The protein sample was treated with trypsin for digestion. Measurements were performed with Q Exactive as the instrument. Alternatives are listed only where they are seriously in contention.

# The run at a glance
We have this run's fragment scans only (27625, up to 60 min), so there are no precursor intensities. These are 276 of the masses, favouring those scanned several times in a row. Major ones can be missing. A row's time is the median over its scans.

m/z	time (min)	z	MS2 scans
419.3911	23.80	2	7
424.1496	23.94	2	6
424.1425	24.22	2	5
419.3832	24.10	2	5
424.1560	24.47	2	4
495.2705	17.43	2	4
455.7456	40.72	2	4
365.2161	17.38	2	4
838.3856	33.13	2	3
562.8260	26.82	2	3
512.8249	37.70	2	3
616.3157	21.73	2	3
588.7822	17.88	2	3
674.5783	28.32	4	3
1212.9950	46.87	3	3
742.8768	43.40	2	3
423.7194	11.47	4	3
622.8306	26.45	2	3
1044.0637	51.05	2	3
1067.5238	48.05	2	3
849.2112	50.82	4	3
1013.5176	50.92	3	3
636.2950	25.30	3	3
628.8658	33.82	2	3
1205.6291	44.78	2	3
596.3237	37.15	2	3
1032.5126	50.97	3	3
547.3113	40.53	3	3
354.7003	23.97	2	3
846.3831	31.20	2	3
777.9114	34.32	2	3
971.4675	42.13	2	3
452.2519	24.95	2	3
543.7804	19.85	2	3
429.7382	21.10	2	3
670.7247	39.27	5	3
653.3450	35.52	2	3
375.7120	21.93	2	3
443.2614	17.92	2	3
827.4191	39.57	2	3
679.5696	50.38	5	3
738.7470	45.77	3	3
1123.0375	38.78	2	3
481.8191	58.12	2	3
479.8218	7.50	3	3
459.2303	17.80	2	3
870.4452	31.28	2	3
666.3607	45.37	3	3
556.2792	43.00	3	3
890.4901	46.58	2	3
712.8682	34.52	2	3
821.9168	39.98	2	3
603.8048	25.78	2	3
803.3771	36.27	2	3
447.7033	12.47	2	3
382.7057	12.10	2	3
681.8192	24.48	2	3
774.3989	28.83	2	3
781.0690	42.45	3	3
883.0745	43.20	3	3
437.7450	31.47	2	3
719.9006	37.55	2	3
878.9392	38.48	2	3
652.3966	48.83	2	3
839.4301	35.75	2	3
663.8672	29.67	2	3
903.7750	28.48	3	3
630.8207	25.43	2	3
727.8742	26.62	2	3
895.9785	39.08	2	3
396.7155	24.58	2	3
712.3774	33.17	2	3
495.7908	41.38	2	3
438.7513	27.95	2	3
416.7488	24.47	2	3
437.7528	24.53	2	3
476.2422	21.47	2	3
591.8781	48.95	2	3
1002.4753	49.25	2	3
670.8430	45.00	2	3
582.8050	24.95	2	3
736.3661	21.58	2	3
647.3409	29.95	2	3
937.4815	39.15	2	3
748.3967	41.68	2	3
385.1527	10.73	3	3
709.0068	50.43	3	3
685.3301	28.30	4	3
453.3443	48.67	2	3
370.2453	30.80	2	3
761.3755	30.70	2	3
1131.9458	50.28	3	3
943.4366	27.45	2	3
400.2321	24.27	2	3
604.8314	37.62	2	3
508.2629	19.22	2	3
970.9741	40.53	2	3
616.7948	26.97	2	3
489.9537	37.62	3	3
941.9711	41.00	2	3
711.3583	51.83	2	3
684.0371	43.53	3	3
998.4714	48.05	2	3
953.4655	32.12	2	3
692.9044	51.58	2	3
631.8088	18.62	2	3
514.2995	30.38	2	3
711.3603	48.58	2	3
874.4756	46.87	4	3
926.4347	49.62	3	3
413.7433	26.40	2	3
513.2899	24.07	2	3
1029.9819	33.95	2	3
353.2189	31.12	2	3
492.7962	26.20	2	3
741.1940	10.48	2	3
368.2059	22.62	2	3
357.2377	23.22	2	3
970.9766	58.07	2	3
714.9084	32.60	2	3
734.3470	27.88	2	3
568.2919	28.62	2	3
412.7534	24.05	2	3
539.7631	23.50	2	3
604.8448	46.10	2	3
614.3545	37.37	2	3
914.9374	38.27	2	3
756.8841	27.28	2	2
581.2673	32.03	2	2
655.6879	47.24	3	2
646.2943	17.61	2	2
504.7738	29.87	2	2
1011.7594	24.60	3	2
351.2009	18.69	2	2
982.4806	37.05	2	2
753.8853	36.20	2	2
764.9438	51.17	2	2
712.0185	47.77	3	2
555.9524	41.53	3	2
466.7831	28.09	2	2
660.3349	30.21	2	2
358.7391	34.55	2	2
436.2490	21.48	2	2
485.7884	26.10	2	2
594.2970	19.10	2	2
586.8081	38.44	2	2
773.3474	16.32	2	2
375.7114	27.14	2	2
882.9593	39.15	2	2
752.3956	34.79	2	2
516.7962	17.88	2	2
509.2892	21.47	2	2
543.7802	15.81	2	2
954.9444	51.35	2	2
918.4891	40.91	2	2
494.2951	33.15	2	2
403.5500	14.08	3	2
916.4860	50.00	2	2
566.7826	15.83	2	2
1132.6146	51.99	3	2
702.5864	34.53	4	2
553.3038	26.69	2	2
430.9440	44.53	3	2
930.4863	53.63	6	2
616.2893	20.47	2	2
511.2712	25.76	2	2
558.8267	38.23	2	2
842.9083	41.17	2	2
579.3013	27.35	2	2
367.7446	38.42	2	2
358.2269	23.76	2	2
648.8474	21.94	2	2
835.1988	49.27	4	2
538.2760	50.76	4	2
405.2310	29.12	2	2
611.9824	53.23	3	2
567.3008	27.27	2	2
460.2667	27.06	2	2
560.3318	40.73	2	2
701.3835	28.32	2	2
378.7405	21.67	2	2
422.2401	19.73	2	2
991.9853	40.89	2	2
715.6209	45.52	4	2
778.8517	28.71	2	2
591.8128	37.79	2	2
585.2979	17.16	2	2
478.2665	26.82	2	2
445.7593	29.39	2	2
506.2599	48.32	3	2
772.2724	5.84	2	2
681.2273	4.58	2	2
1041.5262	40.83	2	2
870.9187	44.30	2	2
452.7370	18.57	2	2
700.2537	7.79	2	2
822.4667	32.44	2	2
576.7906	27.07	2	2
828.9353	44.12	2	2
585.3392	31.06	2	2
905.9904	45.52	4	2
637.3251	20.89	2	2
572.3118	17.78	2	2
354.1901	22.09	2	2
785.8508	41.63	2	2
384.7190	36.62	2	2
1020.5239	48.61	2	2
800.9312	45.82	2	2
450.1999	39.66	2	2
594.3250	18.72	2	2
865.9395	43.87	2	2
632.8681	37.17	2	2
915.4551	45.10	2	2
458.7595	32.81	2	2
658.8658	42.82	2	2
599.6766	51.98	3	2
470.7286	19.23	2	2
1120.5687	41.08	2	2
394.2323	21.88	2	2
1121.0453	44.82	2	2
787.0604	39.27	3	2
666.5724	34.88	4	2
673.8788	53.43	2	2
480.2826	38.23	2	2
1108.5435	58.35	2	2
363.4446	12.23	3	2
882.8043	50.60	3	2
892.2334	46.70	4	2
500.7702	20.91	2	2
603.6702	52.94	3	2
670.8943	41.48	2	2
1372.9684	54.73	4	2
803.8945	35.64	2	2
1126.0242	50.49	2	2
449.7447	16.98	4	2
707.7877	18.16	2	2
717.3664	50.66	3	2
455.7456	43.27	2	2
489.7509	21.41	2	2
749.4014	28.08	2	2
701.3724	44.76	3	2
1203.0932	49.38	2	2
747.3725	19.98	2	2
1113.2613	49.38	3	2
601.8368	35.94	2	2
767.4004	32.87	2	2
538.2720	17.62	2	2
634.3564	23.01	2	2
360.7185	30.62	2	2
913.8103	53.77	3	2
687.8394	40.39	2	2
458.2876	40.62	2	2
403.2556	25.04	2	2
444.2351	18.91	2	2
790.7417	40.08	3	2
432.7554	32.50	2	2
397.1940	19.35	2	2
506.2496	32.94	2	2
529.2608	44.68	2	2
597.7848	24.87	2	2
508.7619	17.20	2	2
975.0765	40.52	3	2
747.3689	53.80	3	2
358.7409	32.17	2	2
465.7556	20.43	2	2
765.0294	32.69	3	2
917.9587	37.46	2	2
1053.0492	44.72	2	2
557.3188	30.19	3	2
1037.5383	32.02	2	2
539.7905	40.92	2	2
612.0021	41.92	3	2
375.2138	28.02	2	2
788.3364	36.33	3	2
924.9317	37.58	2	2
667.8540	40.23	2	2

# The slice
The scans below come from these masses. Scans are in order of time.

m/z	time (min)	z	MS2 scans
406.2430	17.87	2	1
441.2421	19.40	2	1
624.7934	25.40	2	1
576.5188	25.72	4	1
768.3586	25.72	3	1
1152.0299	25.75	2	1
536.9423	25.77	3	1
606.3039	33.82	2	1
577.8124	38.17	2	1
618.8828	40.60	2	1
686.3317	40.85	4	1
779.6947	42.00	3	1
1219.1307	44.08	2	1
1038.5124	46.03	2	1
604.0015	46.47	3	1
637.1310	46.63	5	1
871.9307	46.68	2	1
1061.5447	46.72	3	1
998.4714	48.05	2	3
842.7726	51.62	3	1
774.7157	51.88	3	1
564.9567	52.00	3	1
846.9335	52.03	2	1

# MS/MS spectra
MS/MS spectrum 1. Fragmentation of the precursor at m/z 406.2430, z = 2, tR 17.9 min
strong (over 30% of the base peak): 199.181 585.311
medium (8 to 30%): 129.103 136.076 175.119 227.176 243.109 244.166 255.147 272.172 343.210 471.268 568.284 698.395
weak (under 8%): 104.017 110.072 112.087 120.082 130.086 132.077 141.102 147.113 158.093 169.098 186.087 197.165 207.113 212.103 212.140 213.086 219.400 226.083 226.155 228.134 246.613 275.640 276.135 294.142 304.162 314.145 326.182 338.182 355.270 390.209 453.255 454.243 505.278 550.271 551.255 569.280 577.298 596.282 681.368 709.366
Top hit: LLNQAPR
Reliability: confident
Peaks accounted for:
112.087 imm(R-NH3)
141.102 int. AP-CO
158.093 y1-NH3
169.098 int. AP
175.119 y1
199.181 a2
227.176 b2
228.134 int. LN
243.109 int. NQ
255.147 y2-NH3
272.172 y2
314.145 int. NQA
326.182 y3-NH3
343.210 y3
453.255 y4-H2O
454.243 y4-NH3
471.268 y4
568.284 y5-NH3
585.311 y5
681.368 y6-NH3
698.395 y6

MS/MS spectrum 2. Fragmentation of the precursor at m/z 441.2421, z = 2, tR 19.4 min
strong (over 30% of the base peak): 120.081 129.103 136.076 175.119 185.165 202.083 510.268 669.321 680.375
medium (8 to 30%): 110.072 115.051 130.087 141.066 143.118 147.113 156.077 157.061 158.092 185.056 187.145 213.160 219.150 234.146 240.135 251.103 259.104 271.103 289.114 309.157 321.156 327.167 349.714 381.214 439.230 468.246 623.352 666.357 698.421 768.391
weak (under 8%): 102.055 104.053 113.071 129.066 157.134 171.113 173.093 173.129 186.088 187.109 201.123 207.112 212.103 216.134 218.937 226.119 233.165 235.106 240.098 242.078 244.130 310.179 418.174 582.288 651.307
Top hit: LVSNSFSK
Reliability: confident
Peaks accounted for:
120.081 imm(F)
129.103 y1-H2O
130.087 y1-NH3
147.113 y1
185.165 a2
213.160 b2
216.134 y2-H2O
234.146 y2
271.103 int. SNS-H2O
289.114 int. SNS
381.214 y3
468.246 y4
582.288 y5
651.307 y6-H2O
669.321 y6
768.391 y7

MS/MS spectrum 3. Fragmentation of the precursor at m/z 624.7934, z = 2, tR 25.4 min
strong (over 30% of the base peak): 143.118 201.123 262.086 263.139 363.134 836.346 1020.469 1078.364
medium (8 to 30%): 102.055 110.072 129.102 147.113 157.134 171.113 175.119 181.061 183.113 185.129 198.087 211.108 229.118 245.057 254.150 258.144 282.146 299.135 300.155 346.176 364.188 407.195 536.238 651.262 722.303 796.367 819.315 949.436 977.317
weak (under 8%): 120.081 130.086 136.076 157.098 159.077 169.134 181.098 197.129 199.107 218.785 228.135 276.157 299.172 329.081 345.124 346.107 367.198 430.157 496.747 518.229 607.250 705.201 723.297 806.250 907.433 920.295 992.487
Top hit: EVALNADEMEK
Reliability: confident
Peaks accounted for:
102.055 a1
129.102 y1-H2O
130.086 y1-NH3
147.113 y1
201.123 a2
211.108 b2-H2O
229.118 b2
258.144 y2-H2O
276.157 y2
282.146 b3-H2O
299.172 int. ALN
300.155 b3
407.195 y3
430.157 int. NADE
518.229 y4-H2O
536.238 y4
651.262 y5
722.303 y6
819.315 y7-NH3
836.346 y7
949.436 y8
1020.469 y9

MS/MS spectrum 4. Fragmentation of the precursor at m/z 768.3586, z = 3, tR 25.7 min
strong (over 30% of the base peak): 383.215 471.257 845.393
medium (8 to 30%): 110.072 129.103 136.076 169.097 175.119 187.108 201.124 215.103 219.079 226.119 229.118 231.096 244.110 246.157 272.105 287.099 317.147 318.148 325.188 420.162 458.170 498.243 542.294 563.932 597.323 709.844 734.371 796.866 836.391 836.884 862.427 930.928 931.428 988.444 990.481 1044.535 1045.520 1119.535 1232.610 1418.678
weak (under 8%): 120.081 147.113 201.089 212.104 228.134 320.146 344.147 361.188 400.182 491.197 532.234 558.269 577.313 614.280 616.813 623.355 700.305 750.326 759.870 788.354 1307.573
Top hit: VDLDGNPC[Propionamide]GELEQQHVDHAR
Reliability: confident
Peaks accounted for:
110.072 imm(H)
175.119 y1
187.108 a2
201.124 int. DL-CO
212.104 int. NP
215.103 b2
229.118 int. DL
244.110 int. PC[Propionamide]-CO
246.157 y2
272.105 int. PC[Propionamide]
287.099 int. DGN
344.147 int. DLD
383.215 y3
400.182 int. LDGN
458.170 int. PC[Propionamide]GE
498.243 y4
614.280 b6
616.813 y10++
709.844 y12++
734.371 y6
788.354 y13-NH3++
796.866 y13++
836.391 y14-H2O++
836.884 y14-NH3++
845.393 y14++
862.427 y7
930.928 y16++
931.428 y16++ isotope
988.444 y17++
990.481 y8
1119.535 y9
1232.610 y10
1418.678 y12

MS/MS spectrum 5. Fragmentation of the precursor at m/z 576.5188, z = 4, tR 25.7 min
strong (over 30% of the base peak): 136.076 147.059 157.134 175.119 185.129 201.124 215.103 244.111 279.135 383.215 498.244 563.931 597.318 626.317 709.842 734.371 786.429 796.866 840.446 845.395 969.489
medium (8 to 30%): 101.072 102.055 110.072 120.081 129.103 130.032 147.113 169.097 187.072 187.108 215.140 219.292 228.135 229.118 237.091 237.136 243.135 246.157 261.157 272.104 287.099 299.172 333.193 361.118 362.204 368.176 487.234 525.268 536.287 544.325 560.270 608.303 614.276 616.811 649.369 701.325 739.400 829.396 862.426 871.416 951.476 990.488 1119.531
The same neutral mass as scan 4, in a different charge state and at about the same time. Recurring here: that scan's y6, y7, y8, y9, y10++, y12++, y13++ and y14++.
Top hit: VDLDGNPC[Propionamide]GELEQQHVDHAR
Reliability: confident
Peaks accounted for:
101.072 imm(Q)
102.055 imm(E)
110.072 imm(H)
175.119 y1
187.108 a2
215.103 b2
246.157 y2
287.099 int. DGN
361.118 int. C[Propionamide]GE
383.215 y3
487.234 y8-NH3++
498.244 y4
560.270 y9++
563.931 y14+++
597.318 y5
608.303 y10-NH3++
614.276 b6
616.811 y10++
701.325 y12-NH3++
709.842 y12++
734.371 y6
796.866 y13++
845.395 y14++
862.426 y7
990.488 y8
1119.531 y9

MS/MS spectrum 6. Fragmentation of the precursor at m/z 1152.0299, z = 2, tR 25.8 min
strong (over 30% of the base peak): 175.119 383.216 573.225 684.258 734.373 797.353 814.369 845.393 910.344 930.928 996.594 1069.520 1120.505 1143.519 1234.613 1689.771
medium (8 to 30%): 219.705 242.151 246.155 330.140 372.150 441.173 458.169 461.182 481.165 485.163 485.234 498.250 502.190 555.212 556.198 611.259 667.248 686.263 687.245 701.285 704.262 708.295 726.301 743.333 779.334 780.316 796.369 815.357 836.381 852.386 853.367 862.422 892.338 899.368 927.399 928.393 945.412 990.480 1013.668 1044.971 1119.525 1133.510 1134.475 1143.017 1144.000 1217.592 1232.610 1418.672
Same neutral mass as scan 5, in a different charge state and at about the same time. Shared peaks include scan 5's y2, y3, y4, y6, y7, y8, y9 and y14++.
Top hit: VDLDGNPC[Propionamide]GELEQQHVDHAR
Reliability: confident
Peaks accounted for:
175.119 y1
246.155 y2
383.216 y3
458.169 int. PC[Propionamide]GE
498.250 y4
734.373 y6
836.381 y14-H2O++
845.393 y14++
862.422 y7
930.928 y16++
990.480 y8
1044.971 y18++
1119.525 y9
1143.017 precursor-H2O++
1143.519 precursor-NH3++
1232.610 y10
1418.672 y12
1689.771 y14

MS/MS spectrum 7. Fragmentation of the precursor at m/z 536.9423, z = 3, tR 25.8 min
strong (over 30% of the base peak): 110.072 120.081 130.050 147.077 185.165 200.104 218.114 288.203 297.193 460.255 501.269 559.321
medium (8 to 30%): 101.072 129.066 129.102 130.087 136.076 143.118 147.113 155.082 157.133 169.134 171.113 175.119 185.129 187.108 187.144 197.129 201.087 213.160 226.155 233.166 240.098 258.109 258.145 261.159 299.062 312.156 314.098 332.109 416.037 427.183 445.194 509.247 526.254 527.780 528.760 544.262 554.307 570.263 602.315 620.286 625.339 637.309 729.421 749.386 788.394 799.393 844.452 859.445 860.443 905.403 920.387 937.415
Top hit: QGHSVQQDGLVGDLR
Reliability: confident
Peaks accounted for:
101.072 a1
110.072 imm(H)
175.119 y1
288.203 y2
460.255 y4
509.247 b5
559.321 y5
620.286 b6-NH3
637.309 b6
729.421 y7
844.452 y8
920.387 b9-NH3
937.415 b9

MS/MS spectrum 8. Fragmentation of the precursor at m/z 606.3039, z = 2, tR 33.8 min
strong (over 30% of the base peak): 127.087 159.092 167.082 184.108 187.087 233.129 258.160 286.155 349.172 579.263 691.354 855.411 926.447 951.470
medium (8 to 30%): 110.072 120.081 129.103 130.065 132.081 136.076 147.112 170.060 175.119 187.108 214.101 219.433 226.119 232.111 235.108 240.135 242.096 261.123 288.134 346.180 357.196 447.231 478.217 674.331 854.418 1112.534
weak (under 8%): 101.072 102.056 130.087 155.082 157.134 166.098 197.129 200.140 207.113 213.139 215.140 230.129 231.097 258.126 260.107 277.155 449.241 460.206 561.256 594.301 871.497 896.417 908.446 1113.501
Top hit: VWAYLTESDK
Reliability: confident
Peaks accounted for:
102.056 imm(E)
129.103 y1-H2O
130.087 y1-NH3
136.076 imm(Y)
147.112 y1
159.092 imm(W)
258.160 a2
286.155 b2
349.172 y3
357.196 b3
449.241 int. AYLT
460.206 y4-H2O
478.217 y4
561.256 y5-H2O
579.263 y5
674.331 y6-H2O
855.411 y7
908.446 y8-H2O
926.447 y8
1112.534 y9

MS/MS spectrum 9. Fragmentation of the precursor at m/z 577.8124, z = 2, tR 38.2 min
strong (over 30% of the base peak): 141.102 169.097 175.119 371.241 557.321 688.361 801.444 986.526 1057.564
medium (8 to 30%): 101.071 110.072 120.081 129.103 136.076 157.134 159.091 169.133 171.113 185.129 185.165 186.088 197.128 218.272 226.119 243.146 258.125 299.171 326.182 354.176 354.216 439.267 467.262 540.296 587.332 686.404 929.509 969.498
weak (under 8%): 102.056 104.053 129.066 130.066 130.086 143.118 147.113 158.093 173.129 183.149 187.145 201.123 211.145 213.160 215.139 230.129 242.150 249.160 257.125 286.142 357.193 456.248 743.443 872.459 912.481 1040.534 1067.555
Top hit: PAGQLMWPVR
Reliability: confident
Peaks accounted for:
101.071 imm(Q)
104.053 imm(M)
129.066 int. AG
141.102 a2
158.093 y1-NH3
159.091 imm(W)
169.097 b2
169.133 int. PV-CO
175.119 y1
186.088 int. GQ
197.128 int. PV
226.119 b3
242.150 int. QL
257.125 int. AGQ
299.171 int. GQL
326.182 a4
354.176 b4
354.216 y3-NH3
371.241 y3
439.267 a5
467.262 b5
540.296 y4-NH3
557.321 y4
688.361 y5
801.444 y6
912.481 y7-NH3
929.509 y7
969.498 y8-NH3
986.526 y8
1040.534 y9-NH3
1057.564 y9

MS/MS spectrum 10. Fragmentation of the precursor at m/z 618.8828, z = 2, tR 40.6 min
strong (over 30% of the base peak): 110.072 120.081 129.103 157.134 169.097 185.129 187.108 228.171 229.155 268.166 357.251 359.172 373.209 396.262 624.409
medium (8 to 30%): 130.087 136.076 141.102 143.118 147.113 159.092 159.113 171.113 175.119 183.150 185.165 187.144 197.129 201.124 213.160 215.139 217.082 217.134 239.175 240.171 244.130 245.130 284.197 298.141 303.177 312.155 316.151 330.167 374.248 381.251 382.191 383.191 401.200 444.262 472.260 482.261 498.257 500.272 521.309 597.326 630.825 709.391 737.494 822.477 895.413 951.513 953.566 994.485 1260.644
Top hit: LAVSELPAVKPL
Reliability: confident
Peaks accounted for:
157.134 a2
185.129 b2
229.155 y2
268.166 int. PAV
284.197 b3
298.141 int. VSE-H2O
312.155 int. SEL-H2O
316.151 int. VSE
330.167 int. SEL
357.251 y3
381.251 int. LPAV
396.262 int. PAVK
482.261 b5-H2O
500.272 b5
624.409 y6
737.494 y7
953.566 y9

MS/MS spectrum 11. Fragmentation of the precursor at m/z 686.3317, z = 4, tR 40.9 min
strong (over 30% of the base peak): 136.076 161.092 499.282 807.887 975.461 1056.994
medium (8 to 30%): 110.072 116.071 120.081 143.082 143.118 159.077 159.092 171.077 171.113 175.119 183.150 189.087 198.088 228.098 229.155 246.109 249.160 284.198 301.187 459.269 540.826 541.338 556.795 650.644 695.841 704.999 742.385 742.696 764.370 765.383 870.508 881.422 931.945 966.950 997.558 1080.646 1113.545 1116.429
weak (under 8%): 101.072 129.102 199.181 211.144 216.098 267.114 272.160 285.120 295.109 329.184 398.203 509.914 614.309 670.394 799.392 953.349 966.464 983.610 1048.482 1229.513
Top hit: TSGTGLLYSTFSHYDDVRPGEVGQR
Reliability: confident
Peaks accounted for:
101.072 imm(Q)
110.072 imm(H)
120.081 imm(F)
136.076 imm(Y)
143.118 int. GL-CO
159.077 int. GT
161.092 a2
171.077 b2-H2O
171.113 int. GL
175.119 y1
189.087 b2
198.088 int. GTG-H2O
216.098 int. GTG
228.098 b3-H2O
246.109 b3
272.160 int. TGL
284.198 int. GLL
329.184 int. GTGL
459.269 y4
499.282 y9++
509.914 y13+++
556.795 y10++
614.309 y11++
650.644 y17+++
695.841 y12++
704.999 y18+++
742.385 y7
742.696 y19+++
764.370 y13++
799.392 y21+++
807.887 y14++
881.422 y15++
931.945 y16++
966.464 y17-H2O++
966.950 y17-NH3++
975.461 y17++
997.558 y9
1048.482 y18-NH3++
1056.994 y18++
1113.545 y19++

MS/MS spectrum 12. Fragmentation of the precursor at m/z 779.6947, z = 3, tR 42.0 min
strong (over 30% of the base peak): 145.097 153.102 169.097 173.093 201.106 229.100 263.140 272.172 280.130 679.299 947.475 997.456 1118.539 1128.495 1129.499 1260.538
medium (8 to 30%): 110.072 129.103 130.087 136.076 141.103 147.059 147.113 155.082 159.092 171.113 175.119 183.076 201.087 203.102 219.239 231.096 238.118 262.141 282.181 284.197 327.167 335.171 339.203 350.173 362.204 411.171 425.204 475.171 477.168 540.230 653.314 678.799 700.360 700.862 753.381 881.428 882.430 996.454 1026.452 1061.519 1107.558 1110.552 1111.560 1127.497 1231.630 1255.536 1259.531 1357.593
Top hit: TAIC[Propionamide]GTDVHIYNWDEWSQK
Reliability: fairly confident
Peaks accounted for:
110.072 imm(H)
129.103 y1-H2O
130.087 y1-NH3
136.076 imm(Y)
145.097 a2
147.113 y1
155.082 b2-H2O
159.092 imm(W)
173.093 b2
362.204 y3
1026.452 y16++
1255.536 y9
Probably mixed in: EAPMMDEVLDYDK/2 at m/z 778.34, with b2 201.087, y2 262.141, y3 425.204, y4 540.230, y5 653.314, y7 881.428, y8 996.454, y9 1127.497

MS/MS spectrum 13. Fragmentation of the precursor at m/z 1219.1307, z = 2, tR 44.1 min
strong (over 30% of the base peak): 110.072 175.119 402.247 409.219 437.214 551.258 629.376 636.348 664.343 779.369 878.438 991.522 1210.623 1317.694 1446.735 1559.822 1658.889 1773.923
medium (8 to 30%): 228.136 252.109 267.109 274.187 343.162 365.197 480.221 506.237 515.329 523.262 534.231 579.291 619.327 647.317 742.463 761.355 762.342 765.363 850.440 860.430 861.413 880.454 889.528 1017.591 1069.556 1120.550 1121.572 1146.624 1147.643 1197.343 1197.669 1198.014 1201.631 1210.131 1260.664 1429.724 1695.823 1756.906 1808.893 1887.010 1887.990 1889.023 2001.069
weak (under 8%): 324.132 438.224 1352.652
Top hit: LGEHNIDVLEGNEQFINAAKII
Reliability: fairly confident
Peaks accounted for:
110.072 imm(H)
228.136 int. NI
252.109 int. HN
267.109 int. EH
324.132 int. GEH
343.162 int. NID
409.219 a4
437.214 b4
480.221 int. HNID
523.262 a5
534.231 b5-NH3
551.258 b5
636.348 a6
647.317 b6-NH3
664.343 b6
761.355 b7-H2O
762.342 b7-NH3
779.369 b7
850.440 a8
860.430 b8-H2O
861.413 b8-NH3
878.438 b8
991.522 b9
1017.591 y9
1069.556 y19++
1120.550 b10
1210.131 precursor-H2O++
1210.623 precursor-NH3++
1317.694 y12
1429.724 y13-NH3
1446.735 y13
1559.822 y14
1658.889 y15
1695.823 b15
1756.906 y16-NH3
1773.923 y16
1808.893 b16
1887.010 y17
2001.069 y18

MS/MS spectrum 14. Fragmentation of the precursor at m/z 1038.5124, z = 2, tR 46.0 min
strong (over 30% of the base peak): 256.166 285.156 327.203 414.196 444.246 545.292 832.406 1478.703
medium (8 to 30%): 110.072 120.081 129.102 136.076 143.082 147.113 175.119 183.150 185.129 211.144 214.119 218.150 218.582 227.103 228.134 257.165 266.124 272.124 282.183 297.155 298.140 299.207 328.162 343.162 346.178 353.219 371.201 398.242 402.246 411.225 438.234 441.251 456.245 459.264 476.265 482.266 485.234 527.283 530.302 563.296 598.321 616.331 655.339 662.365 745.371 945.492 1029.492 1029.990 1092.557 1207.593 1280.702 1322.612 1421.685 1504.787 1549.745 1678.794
Top hit: AAIAAEAGVDDFLSEATPEAK
Reliability: confident
Peaks accounted for:
120.081 imm(F)
129.102 y1-H2O
143.082 b2
147.113 y1
185.129 int. AI
218.150 y2
227.103 int. PE
228.134 int. AGV
256.166 b3
272.124 int. AAE
298.140 int. PEA
299.207 a4
327.203 b4
343.162 int. AAEA
398.242 b5
444.246 y4
527.283 b6
545.292 y5
598.321 b7
616.331 y6
655.339 b8
745.371 y7
832.406 y8
945.492 y9
1029.990 precursor-NH3++
1092.557 y10
1207.593 y11
1322.612 y12
1421.685 y13
1478.703 y14
1549.745 y15
1678.794 y16

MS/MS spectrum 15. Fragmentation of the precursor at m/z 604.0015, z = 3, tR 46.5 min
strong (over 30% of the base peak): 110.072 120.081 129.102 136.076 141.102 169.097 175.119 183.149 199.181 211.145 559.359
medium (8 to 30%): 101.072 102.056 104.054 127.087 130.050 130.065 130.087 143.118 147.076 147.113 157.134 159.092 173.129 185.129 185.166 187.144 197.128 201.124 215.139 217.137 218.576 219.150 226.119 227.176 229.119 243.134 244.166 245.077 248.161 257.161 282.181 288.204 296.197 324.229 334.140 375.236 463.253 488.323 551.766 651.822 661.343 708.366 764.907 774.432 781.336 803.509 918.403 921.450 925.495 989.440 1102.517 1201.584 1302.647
Top hit: APLIITVIAHC[Propionamide]TEETK
Reliability: confident
Peaks accounted for:
102.056 imm(E)
110.072 imm(H)
129.102 y1-H2O
130.087 y1-NH3
141.102 a2
147.113 y1
169.097 b2
248.161 y2
282.181 b3
324.229 int. PLI
551.766 y9++
651.822 y11++
708.366 y12++
764.907 y13++
781.336 y6
918.403 y7
989.440 y8
1102.517 y9
1201.584 y10
1302.647 y11

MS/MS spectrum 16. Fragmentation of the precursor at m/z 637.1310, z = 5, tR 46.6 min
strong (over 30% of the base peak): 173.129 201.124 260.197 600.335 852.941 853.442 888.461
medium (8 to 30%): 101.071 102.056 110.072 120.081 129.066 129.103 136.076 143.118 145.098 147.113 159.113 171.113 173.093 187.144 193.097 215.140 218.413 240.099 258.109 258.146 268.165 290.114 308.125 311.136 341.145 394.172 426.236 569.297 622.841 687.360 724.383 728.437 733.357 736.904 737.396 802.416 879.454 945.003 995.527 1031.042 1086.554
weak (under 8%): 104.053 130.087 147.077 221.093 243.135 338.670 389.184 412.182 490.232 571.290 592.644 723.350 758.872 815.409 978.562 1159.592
Top hit: TVGYSVSGIEQATLATMVEHEHLKPQDIK
Reliability: confident
Peaks accounted for:
101.071 imm(Q)
102.056 imm(E)
104.053 imm(M)
110.072 imm(H)
129.103 y1-H2O
130.087 y1-NH3
136.076 imm(Y)
143.118 int. GI-CO
145.098 int. AT-CO
147.113 y1
171.113 int. GI
173.093 int. AT
173.129 a2
187.144 int. TL-CO
193.097 int. GY-CO
201.124 b2
215.140 int. TL
221.093 int. GY
240.099 int. EQ-H2O
243.135 int. IE
258.109 int. EQ
258.146 b3
260.197 y2
290.114 int. GYS-H2O
308.125 int. GYS
341.145 int. PQD
490.232 b5-H2O
592.644 y15+++
600.335 y5
622.841 y10++
687.360 y11++
728.437 y6
733.357 b8-H2O
736.904 y12++
802.416 y13++
852.941 y14++
853.442 y14++ isotope
879.454 y15-H2O++
888.461 y15++
945.003 y16++
995.527 y17++
1031.042 y18++
1086.554 y19-NH3++
1159.592 y20++

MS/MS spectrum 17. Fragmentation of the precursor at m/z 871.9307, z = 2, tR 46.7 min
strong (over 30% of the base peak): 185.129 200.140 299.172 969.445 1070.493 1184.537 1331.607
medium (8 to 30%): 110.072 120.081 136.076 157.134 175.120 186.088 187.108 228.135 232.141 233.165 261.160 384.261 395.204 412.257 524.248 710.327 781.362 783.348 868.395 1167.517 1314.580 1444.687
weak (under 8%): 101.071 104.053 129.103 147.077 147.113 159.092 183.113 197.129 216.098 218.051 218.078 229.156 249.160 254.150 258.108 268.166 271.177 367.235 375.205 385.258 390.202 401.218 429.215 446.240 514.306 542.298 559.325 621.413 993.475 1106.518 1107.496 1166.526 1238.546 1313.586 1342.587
Top hit: LANIFNTTSAWEYGR
Reliability: confident
Peaks accounted for:
120.081 imm(F)
136.076 imm(Y)
157.134 a2
159.092 imm(W)
175.120 y1
185.129 b2
186.088 int. AN
200.140 int. NI-CO
216.098 int. NT
228.135 int. NI
232.141 y2
233.165 int. IF-CO
261.160 int. IF
271.177 a3
299.172 b3
375.205 int. NIF
384.261 a4
395.204 y3
412.257 b4
446.240 int. ANIF
524.248 y4
542.298 b5-NH3
559.325 b5
710.327 y5
781.362 y6
868.395 y7
969.445 y8
1070.493 y9
1166.526 y10-H2O
1167.517 y10-NH3
1184.537 y10
1313.586 y11-H2O
1314.580 y11-NH3
1331.607 y11
1444.687 y12

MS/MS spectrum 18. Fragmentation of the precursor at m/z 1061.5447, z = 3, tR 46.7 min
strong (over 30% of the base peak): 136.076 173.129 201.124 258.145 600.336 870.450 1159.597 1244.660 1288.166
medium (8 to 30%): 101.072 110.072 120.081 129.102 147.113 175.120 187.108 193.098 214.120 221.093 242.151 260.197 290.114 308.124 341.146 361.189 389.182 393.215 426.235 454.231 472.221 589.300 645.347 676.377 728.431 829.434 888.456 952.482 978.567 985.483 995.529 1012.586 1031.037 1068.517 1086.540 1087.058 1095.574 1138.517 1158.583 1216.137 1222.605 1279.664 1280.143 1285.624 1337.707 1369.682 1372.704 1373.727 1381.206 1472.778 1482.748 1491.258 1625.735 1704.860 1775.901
Top hit: TVGYSVSGIEQATLATMVEHEHLKPQDIK with an M+1 precursor
Reliability: confident
Peaks accounted for:
101.072 imm(Q)
110.072 imm(H)
129.102 y1-H2O
136.076 imm(Y)
147.113 y1
173.129 a2
187.108 int. SV
193.098 int. GY-CO
201.124 b2
221.093 int. GY
258.145 b3
260.197 y2
290.114 int. GYS-H2O
308.124 int. GYS
341.146 int. PQD
454.231 int. PQDI
589.300 b6-H2O
600.336 y5
728.431 y6
888.456 y15++
978.567 y8
995.529 y17++
1031.037 y18++
1086.540 y19-NH3++
1159.597 y20++
1216.137 y21++
1244.660 y10
1279.664 y23-NH3++
1288.166 y23++
1337.707 y24++
1372.704 y25-NH3++
1373.727 y11
1381.206 y25++
1472.778 y12
1482.748 y27-NH3++
1491.258 y27++
1704.860 y14
1775.901 y15

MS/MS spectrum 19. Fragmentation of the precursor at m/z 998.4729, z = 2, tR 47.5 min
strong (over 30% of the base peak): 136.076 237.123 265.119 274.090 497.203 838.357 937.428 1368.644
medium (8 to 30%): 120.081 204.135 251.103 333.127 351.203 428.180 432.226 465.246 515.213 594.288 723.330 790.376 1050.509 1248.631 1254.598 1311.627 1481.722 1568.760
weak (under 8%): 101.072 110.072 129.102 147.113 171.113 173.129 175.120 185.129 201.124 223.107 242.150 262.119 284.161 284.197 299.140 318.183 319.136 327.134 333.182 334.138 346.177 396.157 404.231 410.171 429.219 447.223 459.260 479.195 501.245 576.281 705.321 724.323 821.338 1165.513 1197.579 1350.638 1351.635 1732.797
Top hit: TYYSIGGGFIVDEENFGK
Reliability: leaning
Other candidates: TYYSLGGGFIVDEENFGK [doubtful]
These differ only by I and L, which have the same mass.
Peaks accounted for (best match):
120.081 imm(F)
129.102 y1-H2O
136.076 imm(Y)
147.113 y1
171.113 int. IG
173.129 int. SI-CO
201.124 int. SI
204.135 y2
223.107 int. YS-CO
237.123 a2
251.103 int. YS
262.119 int. NF
265.119 b2
299.140 int. YY-CO
318.183 int. GFI
327.134 int. YY
351.203 y3
410.171 b3-H2O
428.180 b3
465.246 y4
497.203 b4-H2O
515.213 b4
576.281 y5-H2O
594.288 y5
705.321 y6-H2O
723.330 y6
724.323 b7-H2O
821.338 y7-NH3
838.357 y7
937.428 y8
1050.509 y9
1197.579 y10
1254.598 y11
1311.627 y12
1350.638 y13-H2O
1351.635 y13-H2O isotope
1368.644 y13
1481.722 y14
1568.760 y15

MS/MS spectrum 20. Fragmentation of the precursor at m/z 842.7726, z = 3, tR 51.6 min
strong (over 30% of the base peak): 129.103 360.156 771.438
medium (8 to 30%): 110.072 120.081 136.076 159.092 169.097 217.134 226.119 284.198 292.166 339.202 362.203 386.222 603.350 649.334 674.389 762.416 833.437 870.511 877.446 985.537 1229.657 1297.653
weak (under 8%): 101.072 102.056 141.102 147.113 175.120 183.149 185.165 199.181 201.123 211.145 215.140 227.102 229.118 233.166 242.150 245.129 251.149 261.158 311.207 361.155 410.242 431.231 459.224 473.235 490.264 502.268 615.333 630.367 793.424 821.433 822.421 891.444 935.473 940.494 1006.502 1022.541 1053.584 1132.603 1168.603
Top hit: YKPGAIYFIDEPFDVPALQTGGK
Reliability: confident
Peaks accounted for:
101.072 imm(Q)
102.056 imm(E)
120.081 imm(F)
129.103 y1-H2O
136.076 imm(Y)
141.102 int. PA-CO
147.113 y1
169.097 int. PA
201.123 int. ID-CO
217.134 int. PF-CO
226.119 int. PGA
227.102 int. EP
229.118 int. ID
242.150 int. LQ
245.129 int. PF
261.158 y3
292.166 b2
339.202 int. PGAI
360.156 int. PFD
362.203 y4
386.222 y8++
410.242 int. PALQ
459.224 int. PFDV
473.235 y5-NH3
490.264 y5
502.268 int. PGAIY
603.350 y6
615.333 y12++
630.367 b6
649.334 b11++
674.389 y7
771.438 y8
793.424 b7
870.511 y9
940.494 b8
985.537 y10
1053.584 b9
1132.603 y11
1168.603 b10
1229.657 y12
1297.653 b11

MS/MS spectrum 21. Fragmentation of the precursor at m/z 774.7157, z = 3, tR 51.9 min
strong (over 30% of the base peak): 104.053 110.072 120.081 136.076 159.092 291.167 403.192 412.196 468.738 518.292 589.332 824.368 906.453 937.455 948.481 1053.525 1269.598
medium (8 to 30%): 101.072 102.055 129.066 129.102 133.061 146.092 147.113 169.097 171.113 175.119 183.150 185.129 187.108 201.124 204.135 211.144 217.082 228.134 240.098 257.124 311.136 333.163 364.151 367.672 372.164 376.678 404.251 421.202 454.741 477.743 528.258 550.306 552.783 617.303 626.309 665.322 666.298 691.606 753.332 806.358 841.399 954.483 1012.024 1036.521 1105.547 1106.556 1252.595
Top hit: QQAAFHSALVSEFMWANLSGK
Reliability: confident
Peaks accounted for:
101.072 a1
102.055 imm(E)
104.053 imm(M)
110.072 imm(H)
120.081 imm(F)
129.102 y1-H2O
147.113 y1
159.092 imm(W)
185.129 int. AL
187.108 y2-NH3
201.124 int. LS
204.135 y2
217.082 int. SE
228.134 int. NL
240.098 b2-NH3
257.124 b2
291.167 y3
311.136 b3-NH3
333.163 b6-H2O++
364.151 int. SEF
372.164 int. FHS
376.678 b7-H2O++
404.251 y4
412.196 b8-H2O++
421.202 b8++
468.738 b9-H2O++
477.743 b9++
518.292 y5
528.258 b5-H2O
589.332 y6
626.309 b12-H2O++
665.322 b6-H2O
666.298 b6-NH3
753.332 b7-NH3
824.368 b8-NH3
841.399 b8
906.453 y8
937.455 b9-NH3
954.483 b9
1036.521 b10-NH3
1053.525 y9
1252.595 b12-NH3

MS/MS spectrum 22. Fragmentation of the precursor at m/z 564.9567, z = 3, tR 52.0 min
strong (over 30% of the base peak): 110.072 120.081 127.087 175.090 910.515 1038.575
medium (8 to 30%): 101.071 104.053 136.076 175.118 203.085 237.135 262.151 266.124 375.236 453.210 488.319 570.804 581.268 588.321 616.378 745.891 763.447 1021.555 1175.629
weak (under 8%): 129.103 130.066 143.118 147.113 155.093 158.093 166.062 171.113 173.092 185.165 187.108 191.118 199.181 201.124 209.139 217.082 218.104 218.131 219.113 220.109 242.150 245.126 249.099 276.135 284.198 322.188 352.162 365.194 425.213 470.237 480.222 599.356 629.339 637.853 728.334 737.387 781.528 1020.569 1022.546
Top hit: AMTDVHQFFQLLSR
Reliability: confident
Peaks accounted for:
101.071 imm(Q)
104.053 imm(M)
110.072 imm(H)
120.081 imm(F)
158.093 y1-NH3
175.090 a2
175.118 y1
201.124 int. LS
203.085 b2
209.139 int. VH-CO
217.082 int. TD
237.135 int. VH
242.150 int. QL
245.126 y2-NH3
262.151 y2
266.124 int. HQ
276.135 a3
352.162 int. DVH
365.194 int. VHQ
375.236 y3
453.210 int. TDVH
480.222 int. DVHQ
488.319 y4
588.321 y9++
599.356 y5-NH3
616.378 y5
629.339 y10-NH3++
637.853 y10++
745.891 y12++
763.447 y6
910.515 y7
1020.569 y8-H2O
1021.555 y8-NH3
1038.575 y8
1175.629 y9

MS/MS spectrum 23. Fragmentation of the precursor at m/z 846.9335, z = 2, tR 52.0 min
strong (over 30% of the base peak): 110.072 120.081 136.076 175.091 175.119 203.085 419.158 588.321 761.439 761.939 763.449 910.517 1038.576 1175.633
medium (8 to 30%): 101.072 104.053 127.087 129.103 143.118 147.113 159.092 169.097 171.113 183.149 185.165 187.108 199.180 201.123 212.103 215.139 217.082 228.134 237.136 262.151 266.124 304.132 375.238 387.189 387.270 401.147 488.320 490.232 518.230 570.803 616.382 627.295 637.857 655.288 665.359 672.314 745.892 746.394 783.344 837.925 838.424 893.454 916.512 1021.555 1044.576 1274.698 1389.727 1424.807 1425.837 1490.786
The same neutral mass as scan 22, in a different charge state and at about the same time. Shared peaks include that scan's y5, y6, y7, y8, y9, y9++, y10++ and y12++.
Top hit: AMTDVHQFFQLLSR
Reliability: confident
Peaks accounted for:
101.072 imm(Q)
104.053 imm(M)
110.072 imm(H)
120.081 imm(F)
175.091 a2
175.119 y1
201.123 int. LS
203.085 b2
217.082 int. TD
237.136 int. VH
262.151 y2
266.124 int. HQ
304.132 b3
375.238 y3
401.147 b4-H2O
419.158 b4
488.320 y4
490.232 a5
518.230 b5
588.321 y9++
616.382 y5
627.295 a6
637.857 y10++
655.288 b6
745.892 y12++
746.394 y12++ isotope
763.449 y6
783.344 b7
837.925 precursor-H2O++
838.424 precursor-NH3++
910.517 y7
1021.555 y8-NH3
1038.576 y8
1175.633 y9
1274.698 y10
1389.727 y11
1490.786 y12
Probably mixed in: GLPPALVQTAELDVLR/2 at m/z 846.49, with b2 171.113, y3 387.270, y8 916.512, y9 1044.576, y13 1424.807

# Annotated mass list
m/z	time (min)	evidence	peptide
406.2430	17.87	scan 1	LLNQAPR
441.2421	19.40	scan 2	LVSNSFSK
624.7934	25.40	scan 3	EVALNADEMEK
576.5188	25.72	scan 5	VDLDGNPC[Propionamide]GELEQQHVDHAR
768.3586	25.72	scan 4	VDLDGNPC[Propionamide]GELEQQHVDHAR
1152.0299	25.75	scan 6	VDLDGNPC[Propionamide]GELEQQHVDHAR
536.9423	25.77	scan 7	QGHSVQQDGLVGDLR
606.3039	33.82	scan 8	VWAYLTESDK
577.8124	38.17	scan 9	PAGQLMWPVR
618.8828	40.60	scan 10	LAVSELPAVKPL
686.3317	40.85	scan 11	TSGTGLLYSTFSHYDDVRPGEVGQR
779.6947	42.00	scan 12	TAIC[Propionamide]GTDVHIYNWDEWSQK
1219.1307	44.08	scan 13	LGEHNIDVLEGNEQFINAAKII
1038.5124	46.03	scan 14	AAIAAEAGVDDFLSEATPEAK
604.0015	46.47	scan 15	APLIITVIAHC[Propionamide]TEETK
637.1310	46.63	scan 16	TVGYSVSGIEQATLATMVEHEHLKPQDIK
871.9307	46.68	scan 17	LANIFNTTSAWEYGR
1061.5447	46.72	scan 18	TVGYSVSGIEQATLATMVEHEHLKPQDIK with an M+1 precursor
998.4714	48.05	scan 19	TYYSIGGGFIVDEENFGK (I or L uncertain)
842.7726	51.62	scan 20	YKPGAIYFIDEPFDVPALQTGGK
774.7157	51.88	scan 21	QQAAFHSALVSEFMWANLSGK
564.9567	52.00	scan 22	AMTDVHQFFQLLSR
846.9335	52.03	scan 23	AMTDVHQFFQLLSR